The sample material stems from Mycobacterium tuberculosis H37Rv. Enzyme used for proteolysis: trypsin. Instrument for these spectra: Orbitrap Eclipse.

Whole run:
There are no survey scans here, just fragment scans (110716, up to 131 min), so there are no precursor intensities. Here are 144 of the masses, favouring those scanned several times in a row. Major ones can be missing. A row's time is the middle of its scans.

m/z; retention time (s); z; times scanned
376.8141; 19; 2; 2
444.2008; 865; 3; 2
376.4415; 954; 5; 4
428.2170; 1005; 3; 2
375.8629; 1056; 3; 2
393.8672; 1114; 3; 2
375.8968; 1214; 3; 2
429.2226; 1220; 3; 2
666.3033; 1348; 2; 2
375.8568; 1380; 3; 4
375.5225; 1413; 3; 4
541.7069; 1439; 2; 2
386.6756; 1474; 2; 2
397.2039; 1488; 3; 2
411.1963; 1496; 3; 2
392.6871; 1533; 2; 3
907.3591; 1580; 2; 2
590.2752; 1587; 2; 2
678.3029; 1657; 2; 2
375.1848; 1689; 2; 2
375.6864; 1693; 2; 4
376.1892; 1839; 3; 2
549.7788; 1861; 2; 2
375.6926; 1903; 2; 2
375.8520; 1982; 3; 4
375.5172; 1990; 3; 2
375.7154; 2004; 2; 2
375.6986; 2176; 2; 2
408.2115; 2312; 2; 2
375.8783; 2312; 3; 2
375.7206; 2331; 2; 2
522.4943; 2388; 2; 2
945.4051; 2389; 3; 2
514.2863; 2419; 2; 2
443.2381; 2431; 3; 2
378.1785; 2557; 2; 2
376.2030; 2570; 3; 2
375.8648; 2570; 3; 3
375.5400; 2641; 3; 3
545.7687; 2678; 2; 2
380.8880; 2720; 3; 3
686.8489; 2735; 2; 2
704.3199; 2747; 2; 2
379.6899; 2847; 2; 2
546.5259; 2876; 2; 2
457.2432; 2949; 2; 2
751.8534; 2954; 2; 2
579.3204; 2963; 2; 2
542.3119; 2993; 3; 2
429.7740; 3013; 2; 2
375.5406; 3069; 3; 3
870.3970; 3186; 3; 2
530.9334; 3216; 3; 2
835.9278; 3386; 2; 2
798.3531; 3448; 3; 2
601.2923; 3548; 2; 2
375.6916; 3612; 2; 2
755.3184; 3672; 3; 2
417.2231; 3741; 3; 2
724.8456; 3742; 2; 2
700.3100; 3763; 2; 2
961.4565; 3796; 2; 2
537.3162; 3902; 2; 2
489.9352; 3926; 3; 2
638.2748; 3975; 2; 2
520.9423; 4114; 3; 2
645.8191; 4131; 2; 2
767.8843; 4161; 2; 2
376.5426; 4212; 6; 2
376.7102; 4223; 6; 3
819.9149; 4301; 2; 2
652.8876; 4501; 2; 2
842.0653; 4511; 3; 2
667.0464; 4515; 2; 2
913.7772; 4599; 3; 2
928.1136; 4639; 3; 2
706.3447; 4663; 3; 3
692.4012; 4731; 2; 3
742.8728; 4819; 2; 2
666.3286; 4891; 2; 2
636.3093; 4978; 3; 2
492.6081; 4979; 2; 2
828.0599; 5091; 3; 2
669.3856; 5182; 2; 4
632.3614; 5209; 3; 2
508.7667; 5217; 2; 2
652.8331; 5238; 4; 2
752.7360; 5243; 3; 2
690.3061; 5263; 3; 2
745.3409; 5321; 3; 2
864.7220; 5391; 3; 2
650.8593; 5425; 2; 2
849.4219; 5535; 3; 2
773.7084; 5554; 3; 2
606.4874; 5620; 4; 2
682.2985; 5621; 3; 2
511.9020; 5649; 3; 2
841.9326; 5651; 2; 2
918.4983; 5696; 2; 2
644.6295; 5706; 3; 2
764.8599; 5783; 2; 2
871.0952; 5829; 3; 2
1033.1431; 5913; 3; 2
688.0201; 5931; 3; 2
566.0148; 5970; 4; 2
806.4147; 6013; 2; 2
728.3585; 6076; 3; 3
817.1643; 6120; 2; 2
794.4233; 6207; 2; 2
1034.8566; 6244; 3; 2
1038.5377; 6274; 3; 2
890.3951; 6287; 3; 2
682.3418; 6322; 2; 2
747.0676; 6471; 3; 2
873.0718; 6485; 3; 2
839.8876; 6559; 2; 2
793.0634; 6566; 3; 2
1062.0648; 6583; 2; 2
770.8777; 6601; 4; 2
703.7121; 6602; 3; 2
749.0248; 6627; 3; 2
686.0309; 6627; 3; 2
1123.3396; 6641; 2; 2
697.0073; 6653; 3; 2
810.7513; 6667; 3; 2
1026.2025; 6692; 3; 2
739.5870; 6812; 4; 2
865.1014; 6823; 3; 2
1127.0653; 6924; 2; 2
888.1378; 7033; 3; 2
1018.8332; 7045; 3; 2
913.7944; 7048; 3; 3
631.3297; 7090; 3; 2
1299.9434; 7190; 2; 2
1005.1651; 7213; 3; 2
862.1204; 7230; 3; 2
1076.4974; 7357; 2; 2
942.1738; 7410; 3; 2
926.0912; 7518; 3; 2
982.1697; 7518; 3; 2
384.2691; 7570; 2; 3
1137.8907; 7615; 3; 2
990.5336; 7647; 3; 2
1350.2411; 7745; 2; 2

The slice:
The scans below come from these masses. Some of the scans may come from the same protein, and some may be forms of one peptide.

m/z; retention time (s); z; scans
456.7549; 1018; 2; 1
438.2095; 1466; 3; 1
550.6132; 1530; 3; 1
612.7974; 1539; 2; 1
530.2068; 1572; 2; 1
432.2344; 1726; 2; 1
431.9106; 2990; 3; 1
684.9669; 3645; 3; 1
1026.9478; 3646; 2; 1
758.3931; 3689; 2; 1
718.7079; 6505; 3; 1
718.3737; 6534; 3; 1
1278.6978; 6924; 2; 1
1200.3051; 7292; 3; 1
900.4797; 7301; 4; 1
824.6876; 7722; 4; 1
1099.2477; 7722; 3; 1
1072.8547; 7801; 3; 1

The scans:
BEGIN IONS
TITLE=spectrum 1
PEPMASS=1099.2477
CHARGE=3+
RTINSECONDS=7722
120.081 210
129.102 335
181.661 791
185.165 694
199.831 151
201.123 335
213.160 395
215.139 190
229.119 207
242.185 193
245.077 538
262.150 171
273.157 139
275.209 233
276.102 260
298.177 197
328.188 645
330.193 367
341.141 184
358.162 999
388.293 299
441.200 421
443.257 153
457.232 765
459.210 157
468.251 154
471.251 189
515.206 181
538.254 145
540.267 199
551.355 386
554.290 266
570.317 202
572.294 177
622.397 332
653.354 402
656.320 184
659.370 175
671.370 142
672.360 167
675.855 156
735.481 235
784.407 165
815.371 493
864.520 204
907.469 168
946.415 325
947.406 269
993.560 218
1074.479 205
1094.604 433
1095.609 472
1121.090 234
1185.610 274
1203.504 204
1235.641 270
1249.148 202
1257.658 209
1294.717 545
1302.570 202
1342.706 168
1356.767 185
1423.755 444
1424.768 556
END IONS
Fragment annotation: y2 = 275.209, y3 = 388.293, y4 = 551.355, y5 = 622.397, y6 = 735.481, y7 = 864.520, y8 = 993.560, b2 = 213.160, b3 = 328.188, b4 = 457.232, b5 = 570.317, b6 = 671.370, y1-18 = 129.102, b6-18 = 653.354, a2 = 185.165, internal LDE = 358.162, internal DELT = 459.210, internal LDEL = 471.251
Call: VLDELTLTKTDLEM[Oxidation]QIESLNEELAYLKK (prob. 0.90)

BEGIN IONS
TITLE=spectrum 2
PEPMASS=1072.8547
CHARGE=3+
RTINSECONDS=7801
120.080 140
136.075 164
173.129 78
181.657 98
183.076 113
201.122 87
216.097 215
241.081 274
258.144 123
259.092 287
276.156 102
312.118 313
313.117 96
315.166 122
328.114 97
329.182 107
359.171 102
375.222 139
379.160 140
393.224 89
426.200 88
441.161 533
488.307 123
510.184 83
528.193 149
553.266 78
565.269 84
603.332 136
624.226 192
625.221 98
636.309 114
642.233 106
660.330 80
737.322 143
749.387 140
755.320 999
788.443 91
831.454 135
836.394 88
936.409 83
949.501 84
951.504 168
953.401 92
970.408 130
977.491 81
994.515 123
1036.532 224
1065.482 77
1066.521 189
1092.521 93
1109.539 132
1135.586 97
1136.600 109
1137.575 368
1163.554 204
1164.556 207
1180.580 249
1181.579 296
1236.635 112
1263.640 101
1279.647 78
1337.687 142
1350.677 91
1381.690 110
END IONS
Fragment annotation: y3 = 393.224, y5 = 565.269, y6 = 636.309, y7 = 749.387, y9 = 949.501, y10 = 1036.532, y11 = 1135.586, y12 = 1263.640, y13 = 1350.677, y24^2 = 1236.635, b6-18 = 553.266, Imm-F = 120.080, Imm-Y = 136.075
Call: DSPASISSGTYSSLLN[Deamidated]DAVSQVSSILAGDFAR (prob. 0.85); alternatively another sequence or form (prob. 0.15)

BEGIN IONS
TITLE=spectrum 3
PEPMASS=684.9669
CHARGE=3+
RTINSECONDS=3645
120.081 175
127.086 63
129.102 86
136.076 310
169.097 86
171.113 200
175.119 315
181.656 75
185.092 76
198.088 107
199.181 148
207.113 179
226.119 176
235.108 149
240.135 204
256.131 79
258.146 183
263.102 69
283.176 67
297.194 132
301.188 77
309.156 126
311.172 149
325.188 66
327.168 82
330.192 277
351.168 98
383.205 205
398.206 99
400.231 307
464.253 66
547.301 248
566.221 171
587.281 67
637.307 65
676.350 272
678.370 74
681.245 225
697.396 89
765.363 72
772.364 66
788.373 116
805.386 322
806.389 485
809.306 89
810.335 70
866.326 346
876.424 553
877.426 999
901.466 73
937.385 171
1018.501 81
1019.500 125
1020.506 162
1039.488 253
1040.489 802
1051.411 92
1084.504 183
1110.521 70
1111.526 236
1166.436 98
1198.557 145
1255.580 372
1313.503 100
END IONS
Fragment annotation: y1 = 175.119, y4 = 566.221, y5 = 681.245, y6 = 809.306, y7 = 866.326, y9 = 1051.411, y10 = 1166.436, y11 = 1313.503, y15-18^2 = 810.335, b3-18 = 226.119, b4-18 = 327.168, b5-18 = 398.206, Imm-F = 120.081
Call: AATTAPAGVFDNAGQDC[Carbamidomethyl]C[Carbamidomethyl]AR (prob. 0.90)
Probably co-isolated: IGSAYAEEFPQR, charge 2, m/z 684.33; its peaks: b2 = 171.113, b3 = 258.146, y3 = 400.231, y4 = 547.301, y6 = 805.386, y7 = 876.424, y8 = 1039.488, y9 = 1110.521

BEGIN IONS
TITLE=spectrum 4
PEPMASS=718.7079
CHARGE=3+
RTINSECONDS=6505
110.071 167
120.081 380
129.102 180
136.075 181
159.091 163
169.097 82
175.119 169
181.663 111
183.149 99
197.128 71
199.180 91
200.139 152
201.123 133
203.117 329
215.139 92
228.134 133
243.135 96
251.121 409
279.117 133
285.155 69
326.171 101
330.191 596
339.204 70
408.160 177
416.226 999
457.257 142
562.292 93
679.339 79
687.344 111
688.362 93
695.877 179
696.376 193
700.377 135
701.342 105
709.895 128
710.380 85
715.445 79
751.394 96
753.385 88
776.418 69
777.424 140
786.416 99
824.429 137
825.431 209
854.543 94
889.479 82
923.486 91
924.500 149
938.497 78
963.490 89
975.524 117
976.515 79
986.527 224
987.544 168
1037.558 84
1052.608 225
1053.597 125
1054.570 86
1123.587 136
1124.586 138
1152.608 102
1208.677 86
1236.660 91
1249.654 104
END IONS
Fragment annotation: y1 = 175.119, y4 = 416.226, y7 = 687.344, y8 = 786.416, y10 = 986.527, y11 = 1123.587, y11^2 = 562.292, y14^2 = 695.877, b2 = 279.117, b3 = 408.160, y15-18^2 = 751.394, a2 = 251.121, Imm-H = 110.071, Imm-F = 120.081, y14^2 M+1 = 696.376, y11 M+1 = 1124.586
Call: FMELLEPAVHSIVVGDPGSR picked at isotope +1 (prob. 0.90)

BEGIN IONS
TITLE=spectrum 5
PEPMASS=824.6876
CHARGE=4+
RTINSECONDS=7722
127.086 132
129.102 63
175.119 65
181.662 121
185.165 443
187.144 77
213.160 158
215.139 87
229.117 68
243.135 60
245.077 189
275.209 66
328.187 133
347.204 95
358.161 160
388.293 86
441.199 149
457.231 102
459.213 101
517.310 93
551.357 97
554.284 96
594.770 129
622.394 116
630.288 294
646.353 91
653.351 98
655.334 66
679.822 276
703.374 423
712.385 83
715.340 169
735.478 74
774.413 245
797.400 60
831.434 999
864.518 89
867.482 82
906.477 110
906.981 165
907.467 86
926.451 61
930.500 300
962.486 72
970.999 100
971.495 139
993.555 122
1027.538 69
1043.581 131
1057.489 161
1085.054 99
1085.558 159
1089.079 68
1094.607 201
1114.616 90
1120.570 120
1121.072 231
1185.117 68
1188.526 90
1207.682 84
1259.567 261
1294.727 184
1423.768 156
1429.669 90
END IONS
The same neutral mass as scan 1, at another charge and at about the same time. Shared peaks include that scan's b4, y2, y3, y4, y5, y6, y7 and y8.
Fragment annotation: y2 = 275.209, y3 = 388.293, y4 = 551.357, y5 = 622.394, y6 = 735.478, y7 = 864.518, y8 = 993.555, b2 = 213.160, b3 = 328.187, b4 = 457.231, b16^2 = 930.500, y1-18 = 129.102, b6-18 = 653.351, b8-18 = 867.482, a2 = 185.165, internal LDE = 358.161
Call: VLDELTLTKTDLEM[Oxidation]QIESLNEELAYLKK (prob. 0.90)
Probably co-isolated: GPLTDAEIEMMAVALVGAGEAVATR, charge 3, m/z 824.75; its peaks: y1 = 175.119, y3 = 347.204, y5 = 517.310, y6 = 646.353, y7 = 703.374, y8 = 774.413, b8 = 797.400, y9 = 831.434, b9 = 926.451, y11 = 1043.581, b10 = 1057.489, b11 = 1188.526, b12 = 1259.567, b14 = 1429.669

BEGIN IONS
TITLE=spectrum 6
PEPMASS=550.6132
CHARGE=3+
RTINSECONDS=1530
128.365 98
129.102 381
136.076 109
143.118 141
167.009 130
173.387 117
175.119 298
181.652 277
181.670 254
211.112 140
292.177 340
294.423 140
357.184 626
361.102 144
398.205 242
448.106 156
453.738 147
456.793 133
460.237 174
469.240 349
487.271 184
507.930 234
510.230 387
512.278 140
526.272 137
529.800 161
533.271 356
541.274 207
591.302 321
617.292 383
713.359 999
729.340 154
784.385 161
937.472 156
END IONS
Fragment annotation: y1 = 175.119, y4 = 487.271, y6 = 713.359, y6^2 = 357.184, y7 = 784.385, y11^2 = 591.302, y14^3 = 507.930, b5 = 469.240, b6 = 526.272, b10 = 937.472, b10-18^2 = 460.237, internal GPDK = 398.205
Call: AGPDKGPDKAPENPTR (prob. 0.90)

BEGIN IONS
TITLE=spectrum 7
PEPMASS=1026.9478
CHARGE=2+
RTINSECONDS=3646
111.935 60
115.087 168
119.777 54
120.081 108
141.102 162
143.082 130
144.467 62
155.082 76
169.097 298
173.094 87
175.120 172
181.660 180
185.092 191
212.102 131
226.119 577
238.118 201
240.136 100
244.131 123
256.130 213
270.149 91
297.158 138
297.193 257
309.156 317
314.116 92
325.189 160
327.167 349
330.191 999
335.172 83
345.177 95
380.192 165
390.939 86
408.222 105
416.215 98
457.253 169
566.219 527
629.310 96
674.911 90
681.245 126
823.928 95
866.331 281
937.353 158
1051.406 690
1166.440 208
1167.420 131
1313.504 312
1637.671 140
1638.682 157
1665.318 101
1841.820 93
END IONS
The same neutral mass as scan 3, at another charge and at about the same time. Recurring here: that scan's y1, y4, y5, y7, y9, y10 and y11.
Fragment annotation: y1 = 175.120, y4 = 566.219, y5 = 681.245, y7 = 866.331, y8 = 937.353, y9 = 1051.406, y10 = 1166.440, y11 = 1313.504, y15 = 1637.671, b2 = 143.082, b3 = 244.131, b4 = 345.177, b5 = 416.215, b3-18 = 226.119, b4-18 = 327.167, a2 = 115.087, internal AP-28 = 141.102, internal AT-18 = 155.082, internal AP = 169.097, internal AT = 173.094, internal APA = 240.136, internal APAG = 297.158, internal PAGV = 325.189, Imm-F = 120.081, y15 M+1 = 1638.682
Call: AATTAPAGVFDNAGQDC[Carbamidomethyl]C[Carbamidomethyl]AR (prob. 0.99)

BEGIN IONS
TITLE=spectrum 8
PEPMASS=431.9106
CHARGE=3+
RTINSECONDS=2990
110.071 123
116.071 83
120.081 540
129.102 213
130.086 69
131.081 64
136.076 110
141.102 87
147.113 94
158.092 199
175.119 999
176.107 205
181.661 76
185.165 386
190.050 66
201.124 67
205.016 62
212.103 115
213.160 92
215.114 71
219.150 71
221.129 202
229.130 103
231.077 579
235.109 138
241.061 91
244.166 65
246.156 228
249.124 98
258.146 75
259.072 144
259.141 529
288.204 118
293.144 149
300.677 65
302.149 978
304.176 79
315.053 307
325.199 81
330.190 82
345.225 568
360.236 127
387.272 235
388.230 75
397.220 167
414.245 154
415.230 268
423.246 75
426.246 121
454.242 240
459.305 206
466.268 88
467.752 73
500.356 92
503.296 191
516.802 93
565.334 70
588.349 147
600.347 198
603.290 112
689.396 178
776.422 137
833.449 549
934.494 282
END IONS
Fragment annotation: y1 = 175.119, y3 = 360.236, y4 = 459.305, y5 = 588.349, y6 = 689.396, y7 = 776.422, y8 = 833.449, y9^2 = 467.752, b2 = 213.160, b9 = 934.494, y1-17 = 158.092, a2 = 185.165, Imm-F = 120.081
Call: IVFTGSTEVGKR (prob. 0.99)
Probably co-isolated: RPAEPNQIVLR, charge 3, m/z 431.59; its peaks: y2 = 288.204, b3 = 325.199, y3 = 387.272, b4 = 454.242, y4 = 500.356

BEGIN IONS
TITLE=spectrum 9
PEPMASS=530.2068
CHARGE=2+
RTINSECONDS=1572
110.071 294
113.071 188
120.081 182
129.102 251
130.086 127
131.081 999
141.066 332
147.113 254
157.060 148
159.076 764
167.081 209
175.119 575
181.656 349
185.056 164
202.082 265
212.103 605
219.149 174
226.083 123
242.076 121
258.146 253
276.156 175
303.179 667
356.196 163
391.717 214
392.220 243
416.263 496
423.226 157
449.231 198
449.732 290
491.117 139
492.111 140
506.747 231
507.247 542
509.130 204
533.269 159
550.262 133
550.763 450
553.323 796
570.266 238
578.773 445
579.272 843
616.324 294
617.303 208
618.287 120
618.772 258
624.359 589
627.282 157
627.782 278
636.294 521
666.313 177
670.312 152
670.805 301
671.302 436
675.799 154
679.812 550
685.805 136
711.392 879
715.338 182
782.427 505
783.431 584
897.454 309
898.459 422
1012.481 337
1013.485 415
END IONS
Fragment annotation: -
Call: no confident match
Part of the spectrum fits: ASASNGSDDASAHIQR, charge 3, m/z 529.58; its peaks: b2 = 159.076, y1 = 175.119, y2 = 303.179, y3 = 416.263, y4 = 553.323, y5 = 624.359, y6 = 711.392, y7 = 782.427, y8 = 897.454, y9 = 1012.481

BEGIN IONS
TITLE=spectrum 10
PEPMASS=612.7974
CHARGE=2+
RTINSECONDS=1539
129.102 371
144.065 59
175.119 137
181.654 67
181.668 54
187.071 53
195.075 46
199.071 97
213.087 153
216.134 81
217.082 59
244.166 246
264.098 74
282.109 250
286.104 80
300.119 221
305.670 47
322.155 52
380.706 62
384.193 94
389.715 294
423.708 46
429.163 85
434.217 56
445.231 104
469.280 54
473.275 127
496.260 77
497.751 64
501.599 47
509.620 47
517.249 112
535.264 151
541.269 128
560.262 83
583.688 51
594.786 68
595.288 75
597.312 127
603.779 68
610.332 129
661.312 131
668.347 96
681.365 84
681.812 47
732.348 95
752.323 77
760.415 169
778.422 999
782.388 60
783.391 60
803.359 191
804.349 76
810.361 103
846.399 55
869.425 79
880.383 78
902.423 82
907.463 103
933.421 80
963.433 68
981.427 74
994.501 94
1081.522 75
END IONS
Fragment annotation: y2 = 244.166, y5 = 473.275, y6 = 610.332, y6^2 = 305.670, y7 = 681.365, y8 = 778.422, y8^2 = 389.715, y9 = 907.463, y10 = 994.501, y10^2 = 497.751, y11 = 1081.522, y11^2 = 541.269, b1 = 144.065, b7 = 752.323, b9 = 880.383, b10 = 981.427, y1-18 = 129.102, y8-18 = 760.415, y8-18^2 = 380.706, y9-18^2 = 445.231, b2-18 = 213.087, b3-18 = 300.119, b4-18 = 429.163, internal SE-18 = 199.071, internal SE = 217.082, internal PAHGA = 434.217, internal PAHGAT = 535.264
Call: [Acetyl]-TSSEPAHGATPK (prob. 0.99)
Probably co-isolated: SKGEAGTGDVSNATTHM[Oxidation]R, charge 3, m/z 612.28; its peaks: y1 = 175.119, b2 = 216.134, y2 = 322.155, y4 = 560.262, y5 = 661.312, y6 = 732.348, b9 = 803.359, b10 = 902.423, y8 = 933.421

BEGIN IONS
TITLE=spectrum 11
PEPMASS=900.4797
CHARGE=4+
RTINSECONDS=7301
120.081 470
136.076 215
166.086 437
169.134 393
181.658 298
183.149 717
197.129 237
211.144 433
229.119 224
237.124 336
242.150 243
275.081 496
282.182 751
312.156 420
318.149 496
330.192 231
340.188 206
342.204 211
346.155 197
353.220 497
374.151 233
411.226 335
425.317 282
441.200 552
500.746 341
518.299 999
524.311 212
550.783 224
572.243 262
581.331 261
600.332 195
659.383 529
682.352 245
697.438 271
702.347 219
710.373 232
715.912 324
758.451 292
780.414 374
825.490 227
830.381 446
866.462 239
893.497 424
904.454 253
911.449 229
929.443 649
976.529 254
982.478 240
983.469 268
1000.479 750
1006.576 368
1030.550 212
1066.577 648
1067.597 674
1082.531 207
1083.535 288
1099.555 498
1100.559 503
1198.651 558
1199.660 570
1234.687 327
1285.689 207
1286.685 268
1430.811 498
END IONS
Fragment annotation: y6 = 659.383, y6^2 = 330.192, y7 = 758.451, y10 = 1030.550, y12 = 1198.651, y13 = 1285.689, b6 = 697.438, b7 = 825.490, b10 = 1067.597, b17-17^2 = 866.462, Imm-F = 120.081, Imm-Y = 136.076, y12 M+1 = 1199.660, y13 M+1 = 1286.685
Call: RLNSLLQGGQPVDVAEAIAYFASPASNAVTGNVIR (prob. 0.60); alternatively another sequence or form (prob. 0.40)

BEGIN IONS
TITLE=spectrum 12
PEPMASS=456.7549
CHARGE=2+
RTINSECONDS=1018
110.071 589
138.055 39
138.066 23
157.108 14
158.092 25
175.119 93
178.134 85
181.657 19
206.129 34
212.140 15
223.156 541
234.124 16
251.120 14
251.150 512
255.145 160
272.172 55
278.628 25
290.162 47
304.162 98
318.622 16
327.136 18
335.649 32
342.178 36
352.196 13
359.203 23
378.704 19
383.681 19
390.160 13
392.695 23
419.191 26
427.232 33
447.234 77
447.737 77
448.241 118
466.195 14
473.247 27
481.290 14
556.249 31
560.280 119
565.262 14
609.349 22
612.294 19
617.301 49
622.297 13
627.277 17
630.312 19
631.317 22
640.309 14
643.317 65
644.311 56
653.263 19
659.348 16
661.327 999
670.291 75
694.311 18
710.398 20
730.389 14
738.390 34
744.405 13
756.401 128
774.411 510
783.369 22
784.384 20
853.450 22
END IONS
Fragment annotation: y1 = 175.119, y2 = 304.162, y5 = 659.348, y6 = 756.401, y6^2 = 378.704, b4 = 481.290, b5 = 609.349, b6 = 738.390, y1-18 = 157.108, y1-17 = 158.092, a6 = 710.398, parent-17^2 = 448.241
Call: RPQVQER (prob. 0.85); alternatively another sequence or form (prob. 0.15)

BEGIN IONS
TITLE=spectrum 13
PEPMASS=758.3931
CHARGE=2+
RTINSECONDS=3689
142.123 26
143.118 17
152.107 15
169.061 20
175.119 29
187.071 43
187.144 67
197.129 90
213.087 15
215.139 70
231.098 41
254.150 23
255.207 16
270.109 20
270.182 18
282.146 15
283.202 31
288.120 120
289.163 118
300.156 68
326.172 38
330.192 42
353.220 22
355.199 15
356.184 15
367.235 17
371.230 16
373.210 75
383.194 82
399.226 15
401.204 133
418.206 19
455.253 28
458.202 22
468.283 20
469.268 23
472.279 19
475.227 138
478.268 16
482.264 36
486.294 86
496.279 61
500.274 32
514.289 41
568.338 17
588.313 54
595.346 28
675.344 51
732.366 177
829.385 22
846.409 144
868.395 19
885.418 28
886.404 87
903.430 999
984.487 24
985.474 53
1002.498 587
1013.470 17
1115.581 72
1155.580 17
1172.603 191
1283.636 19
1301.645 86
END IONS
Fragment annotation: y1 = 175.119, y3 = 289.163, y4 = 418.206, y5 = 475.227, y6 = 588.313, y7 = 675.344, y8 = 732.366, y9 = 846.409, y10 = 903.430, y11 = 1002.498, y12 = 1115.581, y13 = 1172.603, y14 = 1301.645, b2 = 215.139, b4 = 401.204, b5 = 514.289, y5-17 = 458.202, y9-17 = 829.385, y10-18 = 885.418, y10-17 = 886.404, y11-18 = 984.487, y11-17 = 985.474, y13-17 = 1155.580, y14-18 = 1283.636, b2-18 = 197.129, b3-18 = 326.172, b4-18 = 383.194, b5-18 = 496.279, b6-18 = 595.346, a2 = 187.144, a4 = 373.210, a5 = 486.294, internal EG-18 = 169.061, internal EG = 187.071, internal TE-18 = 213.087, internal TE = 231.098, internal TEG-18 = 270.109, internal GLV = 270.182, internal EGL-18 = 282.146, internal TEG = 288.120, internal EGL = 300.156, internal EGLV = 399.226
Call: LTEGLVGNGSIGEGGR (prob. 0.99)

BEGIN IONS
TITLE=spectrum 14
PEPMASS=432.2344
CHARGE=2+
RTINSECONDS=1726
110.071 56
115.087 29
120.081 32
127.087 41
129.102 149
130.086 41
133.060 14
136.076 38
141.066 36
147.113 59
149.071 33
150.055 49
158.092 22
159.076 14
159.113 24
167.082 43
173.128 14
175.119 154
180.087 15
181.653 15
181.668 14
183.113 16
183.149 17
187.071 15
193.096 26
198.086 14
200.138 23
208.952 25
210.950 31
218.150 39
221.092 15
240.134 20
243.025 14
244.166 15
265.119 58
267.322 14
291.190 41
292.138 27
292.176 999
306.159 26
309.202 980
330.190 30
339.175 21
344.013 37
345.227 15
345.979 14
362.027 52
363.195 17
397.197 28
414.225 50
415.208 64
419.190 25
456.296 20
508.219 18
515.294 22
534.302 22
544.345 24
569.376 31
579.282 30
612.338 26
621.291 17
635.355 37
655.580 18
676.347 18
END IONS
Fragment annotation: -
Call: unidentified

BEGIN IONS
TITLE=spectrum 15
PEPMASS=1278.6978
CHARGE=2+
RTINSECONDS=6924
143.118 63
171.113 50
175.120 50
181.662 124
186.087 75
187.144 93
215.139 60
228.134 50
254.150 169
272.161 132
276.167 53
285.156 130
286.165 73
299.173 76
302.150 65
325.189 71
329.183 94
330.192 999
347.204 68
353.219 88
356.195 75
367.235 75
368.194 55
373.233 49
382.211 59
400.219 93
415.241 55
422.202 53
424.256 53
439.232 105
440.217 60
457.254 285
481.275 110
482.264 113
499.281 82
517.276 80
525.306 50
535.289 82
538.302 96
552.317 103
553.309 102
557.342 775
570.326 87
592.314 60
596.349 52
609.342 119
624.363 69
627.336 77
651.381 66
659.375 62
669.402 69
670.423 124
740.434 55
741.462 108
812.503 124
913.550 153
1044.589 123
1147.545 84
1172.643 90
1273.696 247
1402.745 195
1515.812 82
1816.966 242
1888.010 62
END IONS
Fragment annotation: y1 = 175.120, y2 = 276.167, y3 = 347.204, y5 = 557.342, y6 = 670.423, y7 = 741.462, y8 = 812.503, y9 = 913.550, y10 = 1044.589, y11 = 1172.643, y12 = 1273.696, y13 = 1402.745, y14 = 1515.812, y17 = 1816.966, y18 = 1888.010, b2 = 171.113, b3 = 272.161, b5 = 499.281, b6 = 570.326, b7 = 669.402, b8 = 740.434, b3-18 = 254.150, b4-18 = 367.235, b5-18 = 481.275, b5-17 = 482.264, b6-18 = 552.317, b7-18 = 651.381, a2 = 143.118, internal NA = 186.087, internal IT-28 = 187.144, internal IT = 215.139, internal IN = 228.134, internal NAV = 285.156, internal INA = 299.173, internal PGF = 302.150, internal VAPG = 325.189, internal TIN = 329.183, internal AAIP = 353.219, internal NAVA = 356.195, internal TINA = 400.219
Call: GITINAVAPGFIETQMTAAIPLATR (prob. 0.99)

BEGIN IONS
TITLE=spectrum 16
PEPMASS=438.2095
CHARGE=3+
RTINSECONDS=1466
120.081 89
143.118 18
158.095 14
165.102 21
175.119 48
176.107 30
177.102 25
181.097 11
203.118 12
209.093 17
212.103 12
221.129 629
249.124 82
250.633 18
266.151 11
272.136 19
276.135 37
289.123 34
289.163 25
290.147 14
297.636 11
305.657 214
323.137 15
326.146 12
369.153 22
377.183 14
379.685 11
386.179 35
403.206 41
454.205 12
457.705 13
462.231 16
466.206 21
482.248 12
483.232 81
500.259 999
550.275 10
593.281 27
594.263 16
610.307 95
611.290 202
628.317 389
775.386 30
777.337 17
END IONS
Fragment annotation: y1 = 175.119, y2 = 290.147, y7 = 777.337, y8^2 = 457.705, y1-17 = 158.095, y2-18 = 272.136, a2 = 143.118
Call: AVVEHAETADDR (prob. 0.90)
Probably co-isolated: TFQPNNR, charge 2, m/z 438.72; its peaks: b2 = 249.124, y2 = 289.163, b3 = 377.183, y3 = 403.206, y4 = 500.259, y5 = 628.317, y6 = 775.386

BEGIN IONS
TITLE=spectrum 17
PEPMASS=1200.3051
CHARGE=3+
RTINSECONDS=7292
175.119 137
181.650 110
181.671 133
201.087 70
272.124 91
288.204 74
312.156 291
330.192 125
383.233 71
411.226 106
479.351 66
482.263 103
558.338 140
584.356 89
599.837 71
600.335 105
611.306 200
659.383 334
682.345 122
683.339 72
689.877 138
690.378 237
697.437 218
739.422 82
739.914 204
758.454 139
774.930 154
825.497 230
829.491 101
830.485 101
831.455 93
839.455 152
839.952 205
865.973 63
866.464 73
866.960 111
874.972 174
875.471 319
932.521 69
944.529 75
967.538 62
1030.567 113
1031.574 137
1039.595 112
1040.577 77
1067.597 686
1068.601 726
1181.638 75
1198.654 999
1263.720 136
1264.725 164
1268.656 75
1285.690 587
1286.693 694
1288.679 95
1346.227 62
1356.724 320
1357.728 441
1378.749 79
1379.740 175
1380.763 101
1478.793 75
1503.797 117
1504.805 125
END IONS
Fragment annotation: y1 = 175.119, y2 = 288.204, y5 = 558.338, y6 = 659.383, y7 = 758.454, y8 = 829.491, y10 = 1030.567, y12 = 1198.654, y12^2 = 599.837, y13 = 1285.690, y14 = 1356.724, y15 = 1503.797, b5 = 584.356, b6 = 697.437, b7 = 825.497, b10 = 1067.597, b12 = 1263.720, b13 = 1378.749, b13^2 = 689.877, b15^2 = 774.930, b16^2 = 839.455, b17^2 = 874.972, y12-17 = 1181.638, y13-17 = 1268.656, b17-18^2 = 865.973, b17-17^2 = 866.464, internal AE = 201.087, internal AEA = 272.124, internal PVD = 312.156, internal PVDV = 411.226, internal PVDVA = 482.263, internal PVDVAE = 611.306, y12^2 M+1 = 600.335, b16^2 M+1 = 839.952, b17-17^2 M+1 = 866.960, b17^2 M+1 = 875.471, y10 M+1 = 1031.574, b10 M+1 = 1068.601, b12 M+1 = 1264.725, y13 M+1 = 1286.693, y14 M+1 = 1357.728, y15 M+1 = 1504.805
Call: RLNSLLQGGQPVDVAEAIAYFASPASNAVTGNVIR (prob. 0.99)

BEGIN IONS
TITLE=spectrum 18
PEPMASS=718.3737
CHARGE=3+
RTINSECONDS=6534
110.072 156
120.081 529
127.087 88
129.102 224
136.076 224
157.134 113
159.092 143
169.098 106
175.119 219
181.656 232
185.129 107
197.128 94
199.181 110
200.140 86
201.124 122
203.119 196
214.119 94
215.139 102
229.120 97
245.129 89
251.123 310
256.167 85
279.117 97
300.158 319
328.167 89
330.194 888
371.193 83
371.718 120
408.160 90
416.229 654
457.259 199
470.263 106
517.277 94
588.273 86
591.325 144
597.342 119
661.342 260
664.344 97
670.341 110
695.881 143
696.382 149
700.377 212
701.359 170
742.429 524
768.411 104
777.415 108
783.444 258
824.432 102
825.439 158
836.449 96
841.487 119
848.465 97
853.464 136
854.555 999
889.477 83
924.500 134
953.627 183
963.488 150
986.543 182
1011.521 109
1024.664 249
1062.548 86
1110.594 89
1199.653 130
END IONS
Fragment annotation: y1 = 175.119, y4 = 416.229, y6 = 588.273, y10 = 986.543, y14^2 = 695.881, b2 = 279.117, b3 = 408.160, y2-17 = 245.129, y8-18 = 768.411, a2 = 251.123, internal VVG = 256.167, internal VVGD = 371.193, Imm-H = 110.072, Imm-F = 120.081, y14^2 M+1 = 696.382
Call: FMELLEPAVHSIVVGDPGSR (prob. 0.90)

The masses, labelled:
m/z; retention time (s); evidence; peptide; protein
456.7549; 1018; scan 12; RPQVQER; folE
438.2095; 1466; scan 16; AVVEHAETADDR; Conserved alanine rich protein (I6Y1V1)
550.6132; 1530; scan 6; AGPDKGPDKAPENPTR; icaR
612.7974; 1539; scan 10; [Acetyl]-TSSEPAHGATPK; Conserved alanine rich protein (I6Y1V1)
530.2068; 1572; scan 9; no label; -
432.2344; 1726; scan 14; no label; -
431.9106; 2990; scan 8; IVFTGSTEVGKR; aldC
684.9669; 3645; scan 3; AATTAPAGVFDNAGQDC[Carbamidomethyl]C[Carbamidomethyl]AR; aldC
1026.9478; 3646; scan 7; AATTAPAGVFDNAGQDC[Carbamidomethyl]C[Carbamidomethyl]AR; aldC
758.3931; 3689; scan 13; LTEGLVGNGSIGEGGR; fabG4
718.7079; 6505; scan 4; FMELLEPAVHSIVVGDPGSR picked at isotope +1; aldC
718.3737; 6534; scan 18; FMELLEPAVHSIVVGDPGSR; aldC
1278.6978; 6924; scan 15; GITINAVAPGFIETQMTAAIPLATR; fabG4
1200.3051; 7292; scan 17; RLNSLLQGGQPVDVAEAIAYFASPASNAVTGNVIR; fabG4
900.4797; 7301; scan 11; RLNSLLQGGQPVDVAEAIAYFASPASNAVTGNVIR (uncertain); fabG4, if the peptide is right
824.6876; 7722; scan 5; VLDELTLTKTDLEM[Oxidation]QIESLNEELAYLKK; -
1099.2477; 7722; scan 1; VLDELTLTKTDLEM[Oxidation]QIESLNEELAYLKK; -
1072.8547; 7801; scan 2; DSPASISSGTYSSLLN[Deamidated]DAVSQVSSILAGDFAR; icaR

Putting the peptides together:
- Scans 2 and 6: 2 peptides of TetR family transcriptional regulator (icaR, A0A0T9CT32). These scans cover residues 2-17 and 127-158 of its 219 residues.
- Scans 3, 4, 7, 8 and 18: 3 peptides of Putative succinate-semialdehyde dehydrogenase [NADP(+)] 2 (aldC, O33340). These scans cover residues 203-214, 247-266 and 279-298 of its 455 residues.
- Scans 10 and 16: 2 peptides of Conserved alanine rich protein (Rv2844, I6Y1V1). These scans cover residues 2-13 and 116-127 of its 162 residues.
- Scans 13, 15 and 17: 3 peptides of 3-oxoacyl-[acyl-carrier-protein] reductase [NADH] (fabG4, I6Y778). These scans cover residues 326-341, 382-406 and 411-445 of its 454 residues. Scan 11 may belong here too.